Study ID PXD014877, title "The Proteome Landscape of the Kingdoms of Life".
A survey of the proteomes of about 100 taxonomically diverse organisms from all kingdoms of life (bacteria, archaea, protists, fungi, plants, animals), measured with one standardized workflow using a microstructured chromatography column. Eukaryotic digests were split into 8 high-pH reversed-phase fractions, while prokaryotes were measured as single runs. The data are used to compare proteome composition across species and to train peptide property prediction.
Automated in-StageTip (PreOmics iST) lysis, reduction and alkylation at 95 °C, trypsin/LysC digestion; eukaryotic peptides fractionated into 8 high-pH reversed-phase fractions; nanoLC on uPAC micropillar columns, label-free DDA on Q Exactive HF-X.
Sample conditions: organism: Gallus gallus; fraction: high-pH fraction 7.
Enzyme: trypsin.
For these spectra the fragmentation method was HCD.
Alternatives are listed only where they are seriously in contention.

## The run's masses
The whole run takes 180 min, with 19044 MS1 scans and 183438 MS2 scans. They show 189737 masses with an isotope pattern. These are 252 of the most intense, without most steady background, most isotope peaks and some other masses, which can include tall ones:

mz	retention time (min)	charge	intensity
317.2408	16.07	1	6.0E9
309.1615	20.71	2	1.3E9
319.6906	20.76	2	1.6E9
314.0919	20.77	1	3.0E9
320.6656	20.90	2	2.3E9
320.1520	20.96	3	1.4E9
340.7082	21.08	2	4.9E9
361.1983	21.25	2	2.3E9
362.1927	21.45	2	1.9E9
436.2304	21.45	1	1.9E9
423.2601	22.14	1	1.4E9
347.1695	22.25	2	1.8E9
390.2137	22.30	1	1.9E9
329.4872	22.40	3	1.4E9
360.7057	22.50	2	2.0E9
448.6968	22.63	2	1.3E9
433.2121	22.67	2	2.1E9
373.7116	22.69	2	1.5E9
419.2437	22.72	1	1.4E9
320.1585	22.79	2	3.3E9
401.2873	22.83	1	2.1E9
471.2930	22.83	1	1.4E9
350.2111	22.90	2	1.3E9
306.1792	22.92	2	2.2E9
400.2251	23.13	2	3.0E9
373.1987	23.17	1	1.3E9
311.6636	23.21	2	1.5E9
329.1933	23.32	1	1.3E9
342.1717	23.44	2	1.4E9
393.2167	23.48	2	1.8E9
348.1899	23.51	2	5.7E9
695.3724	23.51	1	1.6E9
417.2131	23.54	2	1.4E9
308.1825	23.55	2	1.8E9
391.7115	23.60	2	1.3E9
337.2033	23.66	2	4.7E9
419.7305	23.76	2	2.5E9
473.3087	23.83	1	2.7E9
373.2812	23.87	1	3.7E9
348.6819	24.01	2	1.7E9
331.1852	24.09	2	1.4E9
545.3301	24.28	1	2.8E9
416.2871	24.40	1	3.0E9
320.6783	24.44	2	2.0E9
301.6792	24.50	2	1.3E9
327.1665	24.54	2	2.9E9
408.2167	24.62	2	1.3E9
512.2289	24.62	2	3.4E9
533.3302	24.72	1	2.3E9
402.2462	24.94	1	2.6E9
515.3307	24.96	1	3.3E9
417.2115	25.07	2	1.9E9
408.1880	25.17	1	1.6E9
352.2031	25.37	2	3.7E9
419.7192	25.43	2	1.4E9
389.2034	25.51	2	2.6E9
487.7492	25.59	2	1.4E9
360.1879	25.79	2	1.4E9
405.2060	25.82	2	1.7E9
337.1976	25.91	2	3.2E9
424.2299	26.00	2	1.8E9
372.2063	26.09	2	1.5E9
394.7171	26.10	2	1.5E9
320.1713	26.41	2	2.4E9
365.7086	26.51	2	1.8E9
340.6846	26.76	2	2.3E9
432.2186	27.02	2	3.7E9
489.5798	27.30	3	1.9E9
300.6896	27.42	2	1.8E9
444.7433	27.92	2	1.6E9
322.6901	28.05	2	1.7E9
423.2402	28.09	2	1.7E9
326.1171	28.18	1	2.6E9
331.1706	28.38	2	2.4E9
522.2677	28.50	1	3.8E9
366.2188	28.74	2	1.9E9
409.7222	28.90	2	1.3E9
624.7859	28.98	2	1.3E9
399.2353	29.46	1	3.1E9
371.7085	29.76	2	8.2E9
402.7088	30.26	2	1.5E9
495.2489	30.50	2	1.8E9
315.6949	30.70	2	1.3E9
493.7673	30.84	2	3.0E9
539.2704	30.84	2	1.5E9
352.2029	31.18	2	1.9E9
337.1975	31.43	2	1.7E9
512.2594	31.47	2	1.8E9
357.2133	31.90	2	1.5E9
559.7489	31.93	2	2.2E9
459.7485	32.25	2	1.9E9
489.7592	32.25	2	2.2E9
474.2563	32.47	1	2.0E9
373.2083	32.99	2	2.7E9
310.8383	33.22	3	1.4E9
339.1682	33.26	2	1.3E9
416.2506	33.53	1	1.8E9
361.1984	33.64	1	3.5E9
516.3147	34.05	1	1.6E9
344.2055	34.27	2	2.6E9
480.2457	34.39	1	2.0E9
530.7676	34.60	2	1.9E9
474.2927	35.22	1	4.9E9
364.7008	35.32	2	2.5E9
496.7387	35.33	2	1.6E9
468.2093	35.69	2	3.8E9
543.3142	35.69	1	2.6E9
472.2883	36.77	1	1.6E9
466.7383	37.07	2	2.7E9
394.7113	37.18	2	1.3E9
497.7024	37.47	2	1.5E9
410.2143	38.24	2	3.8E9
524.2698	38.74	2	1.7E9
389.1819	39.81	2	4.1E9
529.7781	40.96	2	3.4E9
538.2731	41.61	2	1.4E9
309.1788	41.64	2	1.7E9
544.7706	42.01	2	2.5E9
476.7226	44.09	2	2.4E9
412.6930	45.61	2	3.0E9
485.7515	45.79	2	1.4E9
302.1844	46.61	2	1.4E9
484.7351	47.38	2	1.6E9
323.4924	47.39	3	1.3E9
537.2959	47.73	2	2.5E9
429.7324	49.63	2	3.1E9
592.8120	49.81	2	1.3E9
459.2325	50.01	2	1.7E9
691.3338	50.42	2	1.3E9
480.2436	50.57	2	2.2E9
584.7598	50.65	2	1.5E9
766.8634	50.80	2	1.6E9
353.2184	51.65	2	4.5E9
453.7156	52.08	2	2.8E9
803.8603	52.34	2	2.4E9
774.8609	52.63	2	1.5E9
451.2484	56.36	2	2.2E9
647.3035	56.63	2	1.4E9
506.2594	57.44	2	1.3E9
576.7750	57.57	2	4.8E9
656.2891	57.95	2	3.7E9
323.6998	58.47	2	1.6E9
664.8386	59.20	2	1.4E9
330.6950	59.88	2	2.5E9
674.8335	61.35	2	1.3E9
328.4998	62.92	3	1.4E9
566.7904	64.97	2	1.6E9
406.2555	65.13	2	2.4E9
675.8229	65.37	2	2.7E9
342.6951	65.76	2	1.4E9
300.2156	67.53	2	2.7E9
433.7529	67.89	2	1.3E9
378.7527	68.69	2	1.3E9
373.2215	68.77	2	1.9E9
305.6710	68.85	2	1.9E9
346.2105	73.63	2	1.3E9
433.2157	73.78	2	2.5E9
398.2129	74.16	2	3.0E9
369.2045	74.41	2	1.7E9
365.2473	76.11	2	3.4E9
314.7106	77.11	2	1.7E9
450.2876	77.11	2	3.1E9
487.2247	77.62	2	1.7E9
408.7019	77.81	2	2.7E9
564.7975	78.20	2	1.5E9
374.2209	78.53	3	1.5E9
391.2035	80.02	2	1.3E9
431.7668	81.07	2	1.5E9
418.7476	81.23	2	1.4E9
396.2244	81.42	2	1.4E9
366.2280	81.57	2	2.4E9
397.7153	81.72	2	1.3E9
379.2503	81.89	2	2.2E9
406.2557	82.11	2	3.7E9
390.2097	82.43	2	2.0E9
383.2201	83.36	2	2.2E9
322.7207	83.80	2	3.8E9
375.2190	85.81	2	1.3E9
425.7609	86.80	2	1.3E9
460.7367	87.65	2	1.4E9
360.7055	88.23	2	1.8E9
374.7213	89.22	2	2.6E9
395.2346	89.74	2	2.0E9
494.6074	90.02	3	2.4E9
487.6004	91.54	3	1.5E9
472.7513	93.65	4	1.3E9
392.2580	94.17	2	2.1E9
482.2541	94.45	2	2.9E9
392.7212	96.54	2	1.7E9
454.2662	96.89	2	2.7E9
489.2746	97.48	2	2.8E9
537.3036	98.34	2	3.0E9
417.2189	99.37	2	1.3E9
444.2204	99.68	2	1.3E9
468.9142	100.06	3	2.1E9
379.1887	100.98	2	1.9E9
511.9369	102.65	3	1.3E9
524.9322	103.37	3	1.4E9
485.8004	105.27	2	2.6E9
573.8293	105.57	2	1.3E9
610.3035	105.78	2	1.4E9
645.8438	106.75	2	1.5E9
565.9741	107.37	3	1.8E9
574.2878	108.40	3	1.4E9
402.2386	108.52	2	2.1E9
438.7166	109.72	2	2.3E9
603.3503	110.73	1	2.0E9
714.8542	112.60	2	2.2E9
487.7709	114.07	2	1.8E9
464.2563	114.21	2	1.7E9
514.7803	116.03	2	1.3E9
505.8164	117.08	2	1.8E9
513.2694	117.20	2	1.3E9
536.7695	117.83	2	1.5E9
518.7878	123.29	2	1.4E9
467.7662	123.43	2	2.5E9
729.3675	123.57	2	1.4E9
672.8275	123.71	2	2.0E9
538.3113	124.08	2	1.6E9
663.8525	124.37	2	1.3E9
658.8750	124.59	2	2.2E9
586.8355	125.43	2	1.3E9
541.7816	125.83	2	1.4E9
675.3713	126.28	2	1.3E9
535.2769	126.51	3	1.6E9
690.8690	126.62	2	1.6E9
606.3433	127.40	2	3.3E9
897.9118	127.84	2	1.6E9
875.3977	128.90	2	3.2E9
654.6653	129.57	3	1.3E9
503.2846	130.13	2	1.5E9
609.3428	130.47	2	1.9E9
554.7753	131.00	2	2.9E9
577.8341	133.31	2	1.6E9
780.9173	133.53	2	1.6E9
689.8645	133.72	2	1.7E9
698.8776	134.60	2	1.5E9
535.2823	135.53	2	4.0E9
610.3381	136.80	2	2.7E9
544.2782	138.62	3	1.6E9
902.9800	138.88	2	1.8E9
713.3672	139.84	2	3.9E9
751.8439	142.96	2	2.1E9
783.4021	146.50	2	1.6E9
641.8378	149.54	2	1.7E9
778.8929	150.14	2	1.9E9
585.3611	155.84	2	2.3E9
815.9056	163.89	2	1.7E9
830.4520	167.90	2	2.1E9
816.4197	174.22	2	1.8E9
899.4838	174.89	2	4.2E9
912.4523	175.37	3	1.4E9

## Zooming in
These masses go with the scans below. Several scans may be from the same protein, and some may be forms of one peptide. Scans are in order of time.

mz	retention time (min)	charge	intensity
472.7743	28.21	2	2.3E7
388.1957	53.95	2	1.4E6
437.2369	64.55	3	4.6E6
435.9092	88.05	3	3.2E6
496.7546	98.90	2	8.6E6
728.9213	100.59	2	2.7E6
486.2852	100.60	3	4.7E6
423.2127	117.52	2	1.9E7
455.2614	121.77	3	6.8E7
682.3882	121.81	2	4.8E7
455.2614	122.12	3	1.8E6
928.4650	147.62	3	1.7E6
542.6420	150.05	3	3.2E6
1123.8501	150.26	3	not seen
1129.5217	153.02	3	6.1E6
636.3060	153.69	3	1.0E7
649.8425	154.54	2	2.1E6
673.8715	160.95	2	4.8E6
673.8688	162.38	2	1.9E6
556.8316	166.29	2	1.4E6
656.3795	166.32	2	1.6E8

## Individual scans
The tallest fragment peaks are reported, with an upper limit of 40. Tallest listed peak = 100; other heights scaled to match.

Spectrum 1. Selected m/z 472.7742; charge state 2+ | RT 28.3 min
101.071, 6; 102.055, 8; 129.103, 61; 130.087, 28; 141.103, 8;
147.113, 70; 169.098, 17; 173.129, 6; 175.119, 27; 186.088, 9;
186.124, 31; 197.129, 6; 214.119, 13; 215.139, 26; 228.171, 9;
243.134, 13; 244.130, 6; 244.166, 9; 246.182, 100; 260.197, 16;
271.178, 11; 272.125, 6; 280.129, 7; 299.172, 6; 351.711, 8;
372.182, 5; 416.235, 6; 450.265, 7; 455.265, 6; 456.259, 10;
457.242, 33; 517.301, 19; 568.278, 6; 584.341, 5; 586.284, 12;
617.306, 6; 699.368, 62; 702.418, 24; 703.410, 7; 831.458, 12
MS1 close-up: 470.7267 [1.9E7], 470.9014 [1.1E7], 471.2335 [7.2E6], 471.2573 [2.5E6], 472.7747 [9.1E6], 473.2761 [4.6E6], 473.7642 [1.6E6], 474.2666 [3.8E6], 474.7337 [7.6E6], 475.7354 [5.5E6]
Candidate peptides:
1. KEGAVVDVK, 65%
2. NIKDLDVK, 10%
More than one peptide fits the precursor and some of the fragments.
From: Putative cysteine protease RD21B (RD21B_0, A0A438GJV8, Vitis vinifera), if the peptide is right
What each peak is (best match): y1 at 147.113, y2 at 246.182, b6 at 584.341, b7 at 699.368, y1-H2O at 129.103, y1-NH3 at 130.087, y2-H2O at 228.171, imm E at 102.055

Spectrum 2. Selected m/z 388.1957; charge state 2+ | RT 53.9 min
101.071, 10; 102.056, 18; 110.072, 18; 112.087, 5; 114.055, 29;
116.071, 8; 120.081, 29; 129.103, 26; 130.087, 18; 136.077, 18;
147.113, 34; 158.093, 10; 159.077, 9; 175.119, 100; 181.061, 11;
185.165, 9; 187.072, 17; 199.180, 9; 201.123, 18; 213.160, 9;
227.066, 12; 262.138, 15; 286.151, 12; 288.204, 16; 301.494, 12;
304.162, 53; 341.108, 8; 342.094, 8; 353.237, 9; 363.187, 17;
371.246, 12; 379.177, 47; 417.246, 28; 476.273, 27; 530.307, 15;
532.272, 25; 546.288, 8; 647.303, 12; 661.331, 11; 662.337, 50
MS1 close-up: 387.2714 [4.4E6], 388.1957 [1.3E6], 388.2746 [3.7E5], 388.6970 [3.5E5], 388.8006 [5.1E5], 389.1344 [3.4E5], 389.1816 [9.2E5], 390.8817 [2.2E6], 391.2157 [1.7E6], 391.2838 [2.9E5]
Candidate peptides:
1. (+42.01)-AGELTDK, 99%
From: RNA helicase (LOC121108097, A0A8V0ZPM1)
What each peak is: y1 at 147.113, y2 at 262.138, y3 at 363.187, y4 at 476.273, y6 at 662.337, b1 at 114.055, y1-H2O at 129.103, y1-NH3 at 130.087, imm E at 102.056

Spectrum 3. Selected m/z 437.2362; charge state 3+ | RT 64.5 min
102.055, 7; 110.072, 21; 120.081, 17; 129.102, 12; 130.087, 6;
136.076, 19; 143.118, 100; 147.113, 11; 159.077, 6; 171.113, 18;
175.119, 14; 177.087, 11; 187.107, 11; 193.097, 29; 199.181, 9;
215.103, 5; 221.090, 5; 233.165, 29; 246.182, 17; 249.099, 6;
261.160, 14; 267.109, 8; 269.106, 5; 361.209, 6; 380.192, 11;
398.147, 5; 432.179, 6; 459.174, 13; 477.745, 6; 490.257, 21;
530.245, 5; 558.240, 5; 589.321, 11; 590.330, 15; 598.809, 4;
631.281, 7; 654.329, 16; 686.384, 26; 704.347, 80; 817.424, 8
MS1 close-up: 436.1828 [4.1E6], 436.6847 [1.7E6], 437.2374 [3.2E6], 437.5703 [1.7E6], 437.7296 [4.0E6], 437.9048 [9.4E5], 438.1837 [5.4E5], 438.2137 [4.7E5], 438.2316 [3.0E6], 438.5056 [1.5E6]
Candidate peptides:
1. ILEHMPVTNQK, 99%
From: RNA helicase (LOC121108097, A0A8V0ZPM1)
What each peak is: y1 at 147.113, y6 at 686.384, y7 at 817.424, y8^2+ at 477.745, y10^2+ at 598.809, y1-H2O at 129.102, y1-NH3 at 130.087, a2 at 199.181, imm E at 102.055, imm H at 110.072

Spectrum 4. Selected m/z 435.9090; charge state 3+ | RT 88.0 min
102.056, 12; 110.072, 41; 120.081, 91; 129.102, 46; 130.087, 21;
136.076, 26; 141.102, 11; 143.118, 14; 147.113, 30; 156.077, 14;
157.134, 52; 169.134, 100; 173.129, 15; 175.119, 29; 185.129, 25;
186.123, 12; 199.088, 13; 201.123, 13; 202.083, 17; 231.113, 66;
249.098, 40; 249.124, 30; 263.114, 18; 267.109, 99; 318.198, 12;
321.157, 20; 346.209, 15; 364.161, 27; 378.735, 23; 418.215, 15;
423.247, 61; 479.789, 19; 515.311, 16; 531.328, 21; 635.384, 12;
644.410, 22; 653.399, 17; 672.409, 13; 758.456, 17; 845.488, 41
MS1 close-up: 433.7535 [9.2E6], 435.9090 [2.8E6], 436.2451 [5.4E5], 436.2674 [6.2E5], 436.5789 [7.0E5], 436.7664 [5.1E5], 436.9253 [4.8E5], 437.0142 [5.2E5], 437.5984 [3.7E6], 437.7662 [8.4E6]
Candidate peptides:
1. EFALSNLK(+57.02)AGAK, 90%
From: RNA helicase (LOC121108097, A0A8V0ZPM1)
What each peak is: y1 at 147.113, y4 at 346.209, y5 at 531.328, y6 at 644.410, y7 at 758.456, y8 at 845.488, y8^2+ at 423.247, y9^2+ at 479.789, y10^2+ at 515.311, y1-H2O at 129.102, y1-NH3 at 130.087, y2-NH3 at 201.123, a1 at 102.056, a2 at 249.124, imm F at 120.081

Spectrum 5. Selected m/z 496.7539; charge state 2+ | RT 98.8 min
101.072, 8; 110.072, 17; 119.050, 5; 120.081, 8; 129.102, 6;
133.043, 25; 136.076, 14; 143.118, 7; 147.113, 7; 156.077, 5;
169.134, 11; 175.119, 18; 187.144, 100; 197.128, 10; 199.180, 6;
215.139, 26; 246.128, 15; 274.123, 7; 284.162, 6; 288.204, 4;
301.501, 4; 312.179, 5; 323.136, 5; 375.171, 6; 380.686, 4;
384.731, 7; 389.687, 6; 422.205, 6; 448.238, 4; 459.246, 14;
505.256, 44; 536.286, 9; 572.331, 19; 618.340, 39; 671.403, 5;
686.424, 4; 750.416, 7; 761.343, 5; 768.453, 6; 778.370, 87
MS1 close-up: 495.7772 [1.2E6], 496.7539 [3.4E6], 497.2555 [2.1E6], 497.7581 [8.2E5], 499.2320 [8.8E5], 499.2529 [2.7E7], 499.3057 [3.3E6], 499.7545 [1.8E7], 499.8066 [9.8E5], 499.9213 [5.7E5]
Candidate peptides:
1. TLC(+57.02)LGC(+57.02)LR, 99%
From: Protein PML (PMLL, A0A8V0ZIY7)
What each peak is: y1 at 175.119, y2 at 288.204, y3 at 448.238, y4 at 505.256, y5 at 618.340, y6 at 778.370, y6^2+ at 389.687, b2 at 215.139, b3 at 375.171, y6-NH3 at 761.343, b2-H2O at 197.128, a2 at 187.144, LC(+57.02)-CO internal at 246.128, LC(+57.02) internal at 274.123, imm C(cam) at 133.043

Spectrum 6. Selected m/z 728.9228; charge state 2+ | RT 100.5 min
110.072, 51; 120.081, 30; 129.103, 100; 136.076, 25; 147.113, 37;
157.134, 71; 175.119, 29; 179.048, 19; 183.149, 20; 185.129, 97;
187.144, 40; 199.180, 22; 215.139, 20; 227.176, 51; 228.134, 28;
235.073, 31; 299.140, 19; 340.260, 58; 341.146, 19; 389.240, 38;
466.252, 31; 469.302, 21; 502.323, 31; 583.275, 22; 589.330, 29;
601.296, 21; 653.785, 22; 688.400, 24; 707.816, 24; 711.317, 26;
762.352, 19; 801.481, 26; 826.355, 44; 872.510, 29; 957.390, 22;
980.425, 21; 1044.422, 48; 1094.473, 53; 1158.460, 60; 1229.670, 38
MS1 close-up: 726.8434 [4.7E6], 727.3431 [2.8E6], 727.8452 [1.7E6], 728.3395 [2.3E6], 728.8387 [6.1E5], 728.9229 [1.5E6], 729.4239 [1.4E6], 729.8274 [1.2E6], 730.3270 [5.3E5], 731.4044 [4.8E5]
Candidate peptides:
1. KVEDLALVSGVGAAK, 90%
From: Endonuclease/exonuclease/phosphatase family domain-containing protein 1 (EEPD1, A0A8V0Z915)
What each peak is: y1 at 147.113, y7 at 589.330, y8 at 688.400, y9 at 801.481, y10 at 872.510, y13 at 1229.670, y1-H2O at 129.103
Further peaks fit a co-eluting peptide: ALINSMDQNM(+15.99)FR/2 at m/z 728.34, with y1 at 175.119, b2 at 185.129, y6 at 826.355, y7 at 957.390, y8 at 1044.422, y9 at 1158.460

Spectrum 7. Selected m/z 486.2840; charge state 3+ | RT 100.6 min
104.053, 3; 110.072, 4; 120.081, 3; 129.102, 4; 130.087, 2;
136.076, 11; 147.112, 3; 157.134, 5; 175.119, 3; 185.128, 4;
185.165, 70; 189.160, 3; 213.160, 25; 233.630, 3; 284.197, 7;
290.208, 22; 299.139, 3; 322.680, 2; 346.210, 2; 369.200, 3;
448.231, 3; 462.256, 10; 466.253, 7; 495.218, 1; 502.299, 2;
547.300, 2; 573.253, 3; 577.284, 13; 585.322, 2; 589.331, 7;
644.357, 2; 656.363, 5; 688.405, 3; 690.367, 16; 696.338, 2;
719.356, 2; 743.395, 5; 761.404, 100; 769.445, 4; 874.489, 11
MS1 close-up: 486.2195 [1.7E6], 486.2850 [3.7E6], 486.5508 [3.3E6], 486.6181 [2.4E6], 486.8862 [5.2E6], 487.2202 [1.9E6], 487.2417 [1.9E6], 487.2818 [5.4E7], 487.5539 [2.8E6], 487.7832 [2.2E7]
Same neutral mass as scan 6, at another charge and at about the same time. Shared peaks include that scan's y1, y7 and y8.
Candidate peptides:
1. KVEDLALVSGVGAAK, 90%
From: Endonuclease/exonuclease/phosphatase family domain-containing protein 1 (EEPD1, A0A8V0Z915)
What each peak is: y1 at 147.112, y4 at 346.210, y6 at 502.299, y7 at 589.331, y8 at 688.405, b5 at 585.322, b6 at 656.363, b7 at 769.445, y1-H2O at 129.102, y1-NH3 at 130.087

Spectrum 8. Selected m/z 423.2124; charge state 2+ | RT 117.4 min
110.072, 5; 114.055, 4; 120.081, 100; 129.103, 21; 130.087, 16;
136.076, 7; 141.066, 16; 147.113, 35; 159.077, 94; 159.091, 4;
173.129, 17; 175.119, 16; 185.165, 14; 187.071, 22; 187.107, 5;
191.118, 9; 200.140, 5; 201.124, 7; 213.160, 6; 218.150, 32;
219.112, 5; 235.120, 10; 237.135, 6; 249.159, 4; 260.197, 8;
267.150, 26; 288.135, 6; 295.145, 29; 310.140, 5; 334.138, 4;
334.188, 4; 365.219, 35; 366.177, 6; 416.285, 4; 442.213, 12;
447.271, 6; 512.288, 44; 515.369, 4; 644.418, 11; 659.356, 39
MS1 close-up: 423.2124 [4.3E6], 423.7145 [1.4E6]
Candidate peptides:
1. DAFFFAK, 90%
From: MICOS complex subunit (APOOL, A0A8V0ZCN3)
What each peak is: y1 at 147.113, y2 at 218.150, y3 at 365.219, y4 at 512.288, y5 at 659.356, b2 at 187.071, b3 at 334.138, y1-H2O at 129.103, y1-NH3 at 130.087, y2-H2O at 200.140, y2-NH3 at 201.124, a2 at 159.077, AF-CO internal at 191.118, AF internal at 219.112, FF-CO internal at 267.150, FF internal at 295.145, FFF internal at 442.213, imm F at 120.081

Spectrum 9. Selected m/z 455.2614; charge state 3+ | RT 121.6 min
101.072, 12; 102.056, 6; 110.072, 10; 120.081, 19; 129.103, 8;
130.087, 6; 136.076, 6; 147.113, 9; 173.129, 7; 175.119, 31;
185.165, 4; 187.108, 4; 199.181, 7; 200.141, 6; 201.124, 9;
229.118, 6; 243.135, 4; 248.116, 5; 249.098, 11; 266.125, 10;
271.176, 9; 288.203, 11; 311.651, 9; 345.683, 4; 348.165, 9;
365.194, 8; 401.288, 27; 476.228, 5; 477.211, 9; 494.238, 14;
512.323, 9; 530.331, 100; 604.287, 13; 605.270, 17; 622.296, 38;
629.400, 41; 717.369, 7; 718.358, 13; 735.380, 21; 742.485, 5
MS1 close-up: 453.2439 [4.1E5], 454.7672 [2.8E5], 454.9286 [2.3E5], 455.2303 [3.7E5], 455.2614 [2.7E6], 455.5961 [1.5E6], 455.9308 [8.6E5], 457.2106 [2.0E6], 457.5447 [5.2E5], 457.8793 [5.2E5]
Candidate peptides:
1. QHVEQLVELIR, 99%
From: Protein PML (PMLL, A0A8V0ZIY7)
What each peak is: y1 at 175.119, y2 at 288.203, y3 at 401.288, y4 at 530.331, y5 at 629.400, y6 at 742.485, b2 at 266.125, b3 at 365.194, b4 at 494.238, b5 at 622.296, b5^2+ at 311.651, b6 at 735.380, y2-NH3 at 271.176, y4-H2O at 512.323, b2-H2O at 248.116, b2-NH3 at 249.098, b3-NH3 at 348.165, b4-H2O at 476.228, b4-NH3 at 477.211, b5-H2O at 604.287, b5-NH3 at 605.270, b6-H2O at 717.369, b6-NH3 at 718.358, a1 at 101.072, VE-CO internal at 201.124, VE internal at 229.118, EL internal at 243.135, imm E at 102.056, imm H at 110.072

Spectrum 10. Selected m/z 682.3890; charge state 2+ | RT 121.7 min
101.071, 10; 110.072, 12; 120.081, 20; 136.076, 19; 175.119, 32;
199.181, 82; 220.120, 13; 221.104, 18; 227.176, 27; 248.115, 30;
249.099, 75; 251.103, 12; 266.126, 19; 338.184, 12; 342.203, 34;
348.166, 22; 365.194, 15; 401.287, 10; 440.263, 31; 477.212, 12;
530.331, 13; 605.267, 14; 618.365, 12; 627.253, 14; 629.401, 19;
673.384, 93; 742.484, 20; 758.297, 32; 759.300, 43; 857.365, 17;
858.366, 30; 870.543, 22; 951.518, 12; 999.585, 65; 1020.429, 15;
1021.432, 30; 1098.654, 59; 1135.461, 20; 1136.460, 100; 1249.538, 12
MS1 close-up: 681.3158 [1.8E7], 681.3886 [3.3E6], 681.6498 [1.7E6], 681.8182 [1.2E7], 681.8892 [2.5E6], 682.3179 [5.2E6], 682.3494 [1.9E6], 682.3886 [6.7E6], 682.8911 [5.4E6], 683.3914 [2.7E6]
Same neutral mass as scan 9, at another charge and at about the same time. Recurring here: scan 9's b2, b3, y1, y3, y4, y5 and y6.
Candidate peptides:
1. QHVEQLVELIR, 99%
From: Protein PML (PMLL, A0A8V0ZIY7)
What each peak is: y1 at 175.119, y3 at 401.287, y4 at 530.331, y5 at 629.401, y6 at 742.484, y7 at 870.543, y8 at 999.585, y9 at 1098.654, y10^2+ at 618.365, b2 at 266.126, b3 at 365.194, b2-H2O at 248.115, b2-NH3 at 249.099, b3-NH3 at 348.166, b4-NH3 at 477.212, b5-NH3 at 605.267, a1 at 101.071, precursor-H2O^2+ at 673.384, imm H at 110.072
Further peaks fit a co-eluting peptide: LLDYVMC(+57.02)EYR/2 at m/z 681.32, with b2 at 227.176, y2 at 338.184, b3 at 342.203, y4 at 627.253, y5 at 758.297, y6 at 857.365, y7 at 1020.429, y8 at 1135.461

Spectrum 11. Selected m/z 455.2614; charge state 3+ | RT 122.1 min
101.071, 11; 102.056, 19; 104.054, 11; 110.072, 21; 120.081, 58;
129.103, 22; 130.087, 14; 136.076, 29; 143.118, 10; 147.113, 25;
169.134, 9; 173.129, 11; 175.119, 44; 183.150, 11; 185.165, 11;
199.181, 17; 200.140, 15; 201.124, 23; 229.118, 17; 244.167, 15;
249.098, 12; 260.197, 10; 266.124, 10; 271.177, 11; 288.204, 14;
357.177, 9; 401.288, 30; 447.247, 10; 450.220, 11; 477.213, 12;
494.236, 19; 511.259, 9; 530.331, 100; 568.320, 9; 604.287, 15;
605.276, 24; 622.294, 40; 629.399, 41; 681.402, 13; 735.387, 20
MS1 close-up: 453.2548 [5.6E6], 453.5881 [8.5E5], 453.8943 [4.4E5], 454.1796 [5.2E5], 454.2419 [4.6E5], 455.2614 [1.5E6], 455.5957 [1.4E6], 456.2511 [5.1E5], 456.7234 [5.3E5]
Same precursor as scan 9. Recurring here: that scan's b4, b5, b6, y1, y2, y3, y4 and y5.
Candidate peptides:
1. QHVEQLVELIR, 99%
From: Protein PML (PMLL, A0A8V0ZIY7)
What each peak is: y1 at 175.119, y2 at 288.204, y3 at 401.288, y4 at 530.331, y5 at 629.399, b2 at 266.124, b4 at 494.236, b5 at 622.294, b6 at 735.387, y2-NH3 at 271.177, b2-NH3 at 249.098, b4-NH3 at 477.213, b5-H2O at 604.287, a1 at 101.071, VE-CO internal at 201.124, VE internal at 229.118, VEQ internal at 357.177, imm E at 102.056, imm H at 110.072

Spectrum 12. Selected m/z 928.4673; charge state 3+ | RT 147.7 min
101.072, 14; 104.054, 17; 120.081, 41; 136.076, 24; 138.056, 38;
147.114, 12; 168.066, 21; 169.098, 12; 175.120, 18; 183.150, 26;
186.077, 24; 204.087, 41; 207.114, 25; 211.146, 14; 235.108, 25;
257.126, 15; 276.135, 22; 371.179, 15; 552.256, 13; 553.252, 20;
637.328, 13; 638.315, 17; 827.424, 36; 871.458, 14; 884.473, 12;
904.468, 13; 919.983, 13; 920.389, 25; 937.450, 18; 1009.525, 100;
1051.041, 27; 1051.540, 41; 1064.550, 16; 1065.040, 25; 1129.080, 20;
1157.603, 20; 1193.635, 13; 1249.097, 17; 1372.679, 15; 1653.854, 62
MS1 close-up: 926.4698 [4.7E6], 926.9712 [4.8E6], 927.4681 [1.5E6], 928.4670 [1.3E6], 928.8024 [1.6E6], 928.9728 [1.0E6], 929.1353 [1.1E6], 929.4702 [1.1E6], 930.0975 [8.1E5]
Candidate peptides:
1. AYFQQQPLAGSSHALVHDELLEAMK, 30%
From: Protein PML (PMLL, A0A8V0ZIY7), if the peptide is right
What each peak is: y1 at 147.114, y17^2+ at 904.468, y19^2+ at 1009.525, b2 at 235.108, y20-H2O^2+ at 1064.550, y20-NH3^2+ at 1065.040, y21-NH3^2+ at 1129.080, a2 at 207.114, imm Q at 101.072, imm M at 104.054, imm F at 120.081, imm Y at 136.076

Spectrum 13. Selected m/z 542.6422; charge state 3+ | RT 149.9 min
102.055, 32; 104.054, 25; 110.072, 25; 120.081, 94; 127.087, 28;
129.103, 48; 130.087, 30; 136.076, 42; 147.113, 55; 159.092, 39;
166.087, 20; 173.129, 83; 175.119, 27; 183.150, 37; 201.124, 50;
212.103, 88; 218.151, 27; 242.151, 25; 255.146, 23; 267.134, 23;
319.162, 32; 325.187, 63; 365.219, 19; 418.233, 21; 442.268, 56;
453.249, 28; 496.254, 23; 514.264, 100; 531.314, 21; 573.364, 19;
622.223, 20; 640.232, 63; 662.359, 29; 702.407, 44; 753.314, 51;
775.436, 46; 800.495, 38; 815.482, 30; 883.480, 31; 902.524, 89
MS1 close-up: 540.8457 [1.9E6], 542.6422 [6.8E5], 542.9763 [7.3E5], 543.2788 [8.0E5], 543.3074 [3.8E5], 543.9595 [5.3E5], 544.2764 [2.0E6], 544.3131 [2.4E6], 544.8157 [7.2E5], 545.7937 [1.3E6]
Candidate peptides:
1. EK(+57.02)AQPLSLEELLAK, 50%
2. (+57.02)-EKAQPLSLEELLAK, 15%
3. E(+57.02)KAQPLSLEELLAK, 5%
Localization is not certain.
From: RNA helicase (LOC121108097, A0A8V0ZPM1), if the peptide is right
What each peak is (best match): y1 at 147.113, y2 at 218.151, y5 at 573.364, y6 at 702.407, y7 at 815.482, y8 at 902.524, b4 at 514.264, y1-H2O at 129.103, y1-NH3 at 130.087, y2-NH3 at 201.124, b4-H2O at 496.254, a1 at 102.055

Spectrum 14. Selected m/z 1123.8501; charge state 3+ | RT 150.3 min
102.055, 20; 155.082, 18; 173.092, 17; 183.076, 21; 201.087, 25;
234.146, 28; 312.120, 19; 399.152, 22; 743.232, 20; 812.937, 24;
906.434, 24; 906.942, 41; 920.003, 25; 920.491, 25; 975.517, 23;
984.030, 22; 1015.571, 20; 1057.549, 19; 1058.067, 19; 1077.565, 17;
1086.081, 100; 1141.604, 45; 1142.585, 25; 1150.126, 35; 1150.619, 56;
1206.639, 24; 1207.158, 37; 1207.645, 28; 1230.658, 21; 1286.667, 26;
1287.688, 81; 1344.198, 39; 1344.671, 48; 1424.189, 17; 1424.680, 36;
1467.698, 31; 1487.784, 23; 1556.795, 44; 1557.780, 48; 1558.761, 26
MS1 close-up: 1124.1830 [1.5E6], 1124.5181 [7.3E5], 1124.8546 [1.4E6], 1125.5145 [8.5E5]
Candidate peptides:
1. EAESC(+57.02)DC(+57.02)LQGFQLTHSLDGGTGSGMGTLLISK, 60%
From: GH12877p (betaTub56D-RA, E0R982, Drosophila melanogaster), if the peptide is right
What each peak is: y2 at 234.146, b2 at 201.087, b2-H2O at 183.076, b3-H2O at 312.120, b4-H2O at 399.152, a1 at 102.055, a2 at 173.092

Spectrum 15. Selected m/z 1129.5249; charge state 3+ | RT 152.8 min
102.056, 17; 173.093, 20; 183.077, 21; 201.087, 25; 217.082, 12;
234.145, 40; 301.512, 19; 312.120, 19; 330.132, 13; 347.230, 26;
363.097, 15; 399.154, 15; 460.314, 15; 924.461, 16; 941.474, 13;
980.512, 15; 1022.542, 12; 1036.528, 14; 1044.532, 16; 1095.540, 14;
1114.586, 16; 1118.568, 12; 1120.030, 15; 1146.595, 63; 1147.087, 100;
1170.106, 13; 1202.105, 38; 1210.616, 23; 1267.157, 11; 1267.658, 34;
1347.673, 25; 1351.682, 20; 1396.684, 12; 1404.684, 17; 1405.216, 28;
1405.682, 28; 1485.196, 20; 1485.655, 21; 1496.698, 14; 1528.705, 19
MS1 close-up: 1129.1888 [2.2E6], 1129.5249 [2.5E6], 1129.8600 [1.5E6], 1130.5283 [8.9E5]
Candidate peptides:
1. EAESC(+57.02)DC(+57.02)LQGFQLTHSLDGGTGSGM(+15.99)GTLLISK with an M+1 precursor, 90%
From: GH12877p (betaTub56D-RA, E0R982, Drosophila melanogaster)
What each peak is: y2 at 234.145, y3 at 347.230, y4 at 460.314, y10 at 1022.542, y19^2+ at 924.461, y22^2+ at 1118.568, y23^2+ at 1147.087, y25^2+ at 1267.658, y26^2+ at 1347.673, y28^2+ at 1485.196, y29^2+ at 1528.705, b2 at 201.087, b3 at 330.132, y21-NH3^2+ at 1036.528, y24-H2O^2+ at 1202.105, y27-NH3^2+ at 1396.684, b2-H2O at 183.077, b3-H2O at 312.120, b4-H2O at 399.154, a1 at 102.056, a2 at 173.093, ES internal at 217.082, SC(+57.02)D internal at 363.097

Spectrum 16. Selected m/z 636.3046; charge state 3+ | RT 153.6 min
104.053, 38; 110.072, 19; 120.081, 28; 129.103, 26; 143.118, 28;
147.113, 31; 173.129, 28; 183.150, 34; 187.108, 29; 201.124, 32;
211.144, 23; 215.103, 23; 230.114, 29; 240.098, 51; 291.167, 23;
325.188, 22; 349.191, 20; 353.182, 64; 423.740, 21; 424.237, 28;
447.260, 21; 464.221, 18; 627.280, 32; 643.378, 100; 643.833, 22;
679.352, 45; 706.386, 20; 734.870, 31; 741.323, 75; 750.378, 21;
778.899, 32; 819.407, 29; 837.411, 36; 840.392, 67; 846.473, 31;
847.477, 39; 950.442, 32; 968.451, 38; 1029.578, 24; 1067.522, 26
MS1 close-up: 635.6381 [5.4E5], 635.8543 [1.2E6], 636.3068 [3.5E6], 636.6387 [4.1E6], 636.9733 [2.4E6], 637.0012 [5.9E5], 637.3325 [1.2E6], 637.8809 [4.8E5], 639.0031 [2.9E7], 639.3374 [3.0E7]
Candidate peptides:
1. GIDIHDVSMVVNYDMAK, 99%
From: RNA helicase (LOC121108097, A0A8V0ZPM1)
What each peak is: y1 at 147.113, y3 at 349.191, y4 at 464.221, y5 at 627.280, y6 at 741.323, y7 at 840.392, b7 at 750.378, b8 at 837.411, b9 at 968.451, b10 at 1067.522, y1-H2O at 129.103, y2-NH3 at 201.124, b8-H2O at 819.407, b9-H2O at 950.442, a2 at 143.118, VS internal at 187.108, DV internal at 215.103, imm M at 104.053, imm H at 110.072

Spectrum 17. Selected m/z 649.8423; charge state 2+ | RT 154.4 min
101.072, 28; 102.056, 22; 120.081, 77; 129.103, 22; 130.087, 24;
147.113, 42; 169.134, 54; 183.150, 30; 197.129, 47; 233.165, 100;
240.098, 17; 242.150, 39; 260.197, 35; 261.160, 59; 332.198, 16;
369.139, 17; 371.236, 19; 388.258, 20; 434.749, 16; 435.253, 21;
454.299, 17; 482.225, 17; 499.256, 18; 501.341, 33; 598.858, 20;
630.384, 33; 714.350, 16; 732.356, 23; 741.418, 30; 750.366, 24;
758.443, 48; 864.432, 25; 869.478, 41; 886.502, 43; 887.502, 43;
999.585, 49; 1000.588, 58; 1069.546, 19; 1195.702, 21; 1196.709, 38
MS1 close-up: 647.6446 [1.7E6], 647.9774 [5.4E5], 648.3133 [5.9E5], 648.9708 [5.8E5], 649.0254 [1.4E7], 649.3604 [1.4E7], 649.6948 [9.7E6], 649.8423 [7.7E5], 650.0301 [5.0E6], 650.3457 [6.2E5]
Candidate peptides:
1. (-17.03)-QLPIYC(+57.02)SPPLK, 55%
From: MICOS complex subunit (APOOL, A0A8V0ZCN3), if the peptide is right
What each peak is: y1 at 147.113, y2 at 260.197, y4 at 454.299, y7 at 864.432, b4 at 435.253, y1-H2O at 129.103, y1-NH3 at 130.087, a2 at 197.129, imm Q at 101.072
Further peaks fit a co-eluting peptide: IFATSTEPVLQQELQLK/3 at m/z 649.02, with b2 at 261.160, b3 at 332.198, y3 at 388.258, y4 at 501.341, y5 at 630.384, b7 at 750.366, y6 at 758.443, y7 at 886.502, y8 at 999.585, y10 at 1195.702

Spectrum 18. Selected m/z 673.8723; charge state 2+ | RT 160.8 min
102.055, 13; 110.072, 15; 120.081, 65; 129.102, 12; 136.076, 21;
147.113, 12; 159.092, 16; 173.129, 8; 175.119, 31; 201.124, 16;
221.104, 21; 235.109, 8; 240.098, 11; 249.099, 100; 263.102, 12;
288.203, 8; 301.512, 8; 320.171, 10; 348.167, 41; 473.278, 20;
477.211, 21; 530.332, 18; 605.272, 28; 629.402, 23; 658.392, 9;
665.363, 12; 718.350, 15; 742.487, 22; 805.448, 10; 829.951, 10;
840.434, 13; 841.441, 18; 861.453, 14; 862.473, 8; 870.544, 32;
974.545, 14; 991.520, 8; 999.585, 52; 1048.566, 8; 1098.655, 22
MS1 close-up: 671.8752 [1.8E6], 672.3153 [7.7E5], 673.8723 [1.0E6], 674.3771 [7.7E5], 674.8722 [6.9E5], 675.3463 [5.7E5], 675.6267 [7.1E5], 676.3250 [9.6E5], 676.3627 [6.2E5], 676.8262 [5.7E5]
Compared with scan 9, the neutral mass is about 17.03 Da lighter. Recurring here: that scan's y1, y2, y4, y5 and y6. Shifted by that mass: scan 9's b2 to 249.099, b3 to 348.167, b4 to 477.211, b5 to 605.272, b6 to 718.350.
Candidate peptides:
1. (-17.03)-QHVEQLVELIR, 99%
From: Protein PML (PMLL, A0A8V0ZIY7)
What each peak is: y1 at 175.119, y2 at 288.203, y4 at 530.332, y5 at 629.402, y6 at 742.487, y7 at 870.544, y8 at 999.585, y9 at 1098.655, b2 at 249.099, b3 at 348.167, b4 at 477.211, b5 at 605.272, b6 at 718.350, a2 at 221.104, a3 at 320.171, precursor-NH3^2+ at 665.363, imm E at 102.055, imm H at 110.072

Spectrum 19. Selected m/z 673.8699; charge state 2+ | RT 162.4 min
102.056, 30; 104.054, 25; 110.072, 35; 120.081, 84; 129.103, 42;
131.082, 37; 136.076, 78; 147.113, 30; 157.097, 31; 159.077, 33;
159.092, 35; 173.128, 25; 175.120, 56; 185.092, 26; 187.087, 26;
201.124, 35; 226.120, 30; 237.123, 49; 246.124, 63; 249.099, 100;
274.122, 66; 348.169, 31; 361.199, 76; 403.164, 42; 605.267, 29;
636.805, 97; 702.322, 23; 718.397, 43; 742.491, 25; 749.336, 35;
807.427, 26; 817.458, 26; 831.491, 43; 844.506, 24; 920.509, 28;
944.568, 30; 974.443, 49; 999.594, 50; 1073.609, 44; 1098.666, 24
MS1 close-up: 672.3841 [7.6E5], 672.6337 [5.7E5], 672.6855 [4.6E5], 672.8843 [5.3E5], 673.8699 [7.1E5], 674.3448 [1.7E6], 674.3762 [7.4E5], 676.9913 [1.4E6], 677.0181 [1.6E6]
Same precursor as scan 18, but 2 min later. Shared peaks include that scan's b2, b3, b5, y1, y6, y8 and y9.
Candidate peptides:
1. (-17.03)-QHVEQLVELIR, 90%
From: Protein PML (PMLL, A0A8V0ZIY7)
What each peak is: y1 at 175.120, y6 at 742.491, y8 at 999.594, y9 at 1098.666, b2 at 249.099, b3 at 348.169, b5 at 605.267, imm E at 102.056, imm H at 110.072

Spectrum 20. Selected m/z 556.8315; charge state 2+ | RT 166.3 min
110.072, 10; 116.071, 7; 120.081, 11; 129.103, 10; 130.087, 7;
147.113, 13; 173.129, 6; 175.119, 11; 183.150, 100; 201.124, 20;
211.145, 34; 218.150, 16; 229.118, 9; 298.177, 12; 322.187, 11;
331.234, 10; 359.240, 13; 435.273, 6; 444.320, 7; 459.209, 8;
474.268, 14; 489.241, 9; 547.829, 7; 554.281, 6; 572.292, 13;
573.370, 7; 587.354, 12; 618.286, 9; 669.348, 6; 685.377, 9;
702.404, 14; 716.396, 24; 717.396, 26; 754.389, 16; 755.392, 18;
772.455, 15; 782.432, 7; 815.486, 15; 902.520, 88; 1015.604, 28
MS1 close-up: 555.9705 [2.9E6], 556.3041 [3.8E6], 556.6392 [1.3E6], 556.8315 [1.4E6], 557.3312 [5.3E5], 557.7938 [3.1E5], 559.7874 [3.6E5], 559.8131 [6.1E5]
Candidate peptides:
1. PLSLEELLAK, 99%
From: RNA helicase (LOC121108097, A0A8V0ZPM1)
What each peak is: y1 at 147.113, y2 at 218.150, y3 at 331.234, y4 at 444.320, y6 at 702.404, y7 at 815.486, y8 at 902.520, y9 at 1015.604, b2 at 211.145, b3 at 298.177, b6 at 669.348, b7 at 782.432, y1-H2O at 129.103, y1-NH3 at 130.087, y2-NH3 at 201.124, y6-NH3 at 685.377, a2 at 183.150, precursor-H2O^2+ at 547.829, SLEE internal at 459.209

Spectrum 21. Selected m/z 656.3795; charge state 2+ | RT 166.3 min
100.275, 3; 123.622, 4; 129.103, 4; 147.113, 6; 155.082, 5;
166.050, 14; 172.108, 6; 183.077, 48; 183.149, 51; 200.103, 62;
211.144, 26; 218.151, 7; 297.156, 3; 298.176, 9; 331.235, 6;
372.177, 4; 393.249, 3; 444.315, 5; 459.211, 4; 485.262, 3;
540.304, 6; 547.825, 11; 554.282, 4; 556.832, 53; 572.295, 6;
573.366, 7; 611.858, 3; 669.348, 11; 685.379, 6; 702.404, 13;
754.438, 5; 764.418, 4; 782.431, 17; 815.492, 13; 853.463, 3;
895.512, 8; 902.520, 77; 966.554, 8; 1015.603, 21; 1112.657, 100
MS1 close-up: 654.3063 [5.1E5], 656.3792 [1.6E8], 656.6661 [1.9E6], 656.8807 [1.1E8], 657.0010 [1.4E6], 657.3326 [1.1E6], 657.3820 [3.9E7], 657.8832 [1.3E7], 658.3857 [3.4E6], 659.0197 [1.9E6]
Relative to scan 20, this peptide measures about 199.10 Da heavier. Shared peaks include that scan's y1, y2, y3, y4, y6, y7, y8 and y9.
Candidate peptides:
1. AQPLSLEELLAK, 99%
From: RNA helicase (LOC121108097, A0A8V0ZPM1)
What each peak is: y1 at 147.113, y2 at 218.151, y3 at 331.235, y4 at 444.315, y5 at 573.366, y6 at 702.404, y7 at 815.492, y8 at 902.520, y9 at 1015.603, y10 at 1112.657, y10^2+ at 556.832, b2 at 200.103, b3 at 297.156, y1-H2O at 129.103, y6-NH3 at 685.379, y10-H2O^2+ at 547.825, y11-H2O^2+ at 611.858, b2-NH3 at 183.077, a2 at 172.108, PL-CO internal at 183.149, PL internal at 211.144, PLS internal at 298.176, LEE internal at 372.177, SLEE internal at 459.211, LEEL internal at 485.262, PLSLE internal at 540.304, PLSLEE internal at 669.348

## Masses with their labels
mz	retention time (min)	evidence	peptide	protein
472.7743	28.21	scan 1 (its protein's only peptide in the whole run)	KEGAVVDVK (uncertain)	Putative cysteine protease RD21B (A0A438GJV8), if the peptide is right (rests on one peptide)
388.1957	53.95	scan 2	(+42.01)-AGELTDK	RNA helicase (A0A8V0ZPM1)
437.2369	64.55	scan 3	ILEHMPVTNQK	RNA helicase (A0A8V0ZPM1)
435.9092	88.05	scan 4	EFALSNLK(+57.02)AGAK	RNA helicase (A0A8V0ZPM1)
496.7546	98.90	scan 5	TLC(+57.02)LGC(+57.02)LR	PMLL
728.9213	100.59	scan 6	KVEDLALVSGVGAAK	EEPD1
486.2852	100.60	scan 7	KVEDLALVSGVGAAK	EEPD1
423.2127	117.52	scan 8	DAFFFAK	APOOL
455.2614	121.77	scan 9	QHVEQLVELIR	PMLL
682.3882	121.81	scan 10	QHVEQLVELIR	PMLL
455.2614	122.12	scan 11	QHVEQLVELIR	PMLL
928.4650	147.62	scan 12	AYFQQQPLAGSSHALVHDELLEAMK (only a guess)	PMLL, if the peptide is right
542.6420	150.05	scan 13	EK(+57.02)AQPLSLEELLAK (uncertain)	RNA helicase (A0A8V0ZPM1), if the peptide is right
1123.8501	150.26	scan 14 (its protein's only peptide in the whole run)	EAESC(+57.02)DC(+57.02)LQGFQLTHSLDGGTGSGMGTLLISK (uncertain)	betaTub56D-RA, if the peptide is right (rests on one peptide)
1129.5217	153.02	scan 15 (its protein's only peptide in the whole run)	EAESC(+57.02)DC(+57.02)LQGFQLTHSLDGGTGSGM(+15.99)GTLLISK with an M+1 precursor	betaTub56D-RA (rests on one peptide)
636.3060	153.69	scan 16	GIDIHDVSMVVNYDMAK	RNA helicase (A0A8V0ZPM1)
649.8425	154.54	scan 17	(-17.03)-QLPIYC(+57.02)SPPLK (uncertain)	APOOL, if the peptide is right
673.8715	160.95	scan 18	(-17.03)-QHVEQLVELIR	PMLL
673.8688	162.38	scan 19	(-17.03)-QHVEQLVELIR	PMLL
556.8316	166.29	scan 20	PLSLEELLAK	RNA helicase (A0A8V0ZPM1)
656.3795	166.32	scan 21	AQPLSLEELLAK	RNA helicase (A0A8V0ZPM1)

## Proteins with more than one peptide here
- Scans 2, 3, 4, 16, 20 and 21: 6 peptides of RNA helicase (LOC121108097, A0A8V0ZPM1). These scans cover residues 2-8, 135-146, 639-649, 777-788 and 800-816 of its 1193 residues. Scan 13 may belong here too.
- Scans 5, 9, 10, 11, 18 and 19: 2 peptides of Protein PML (PMLL, A0A8V0ZIY7). These scans cover residues 38-45 and 249-259 of its 767 residues. Scan 12 may belong here too.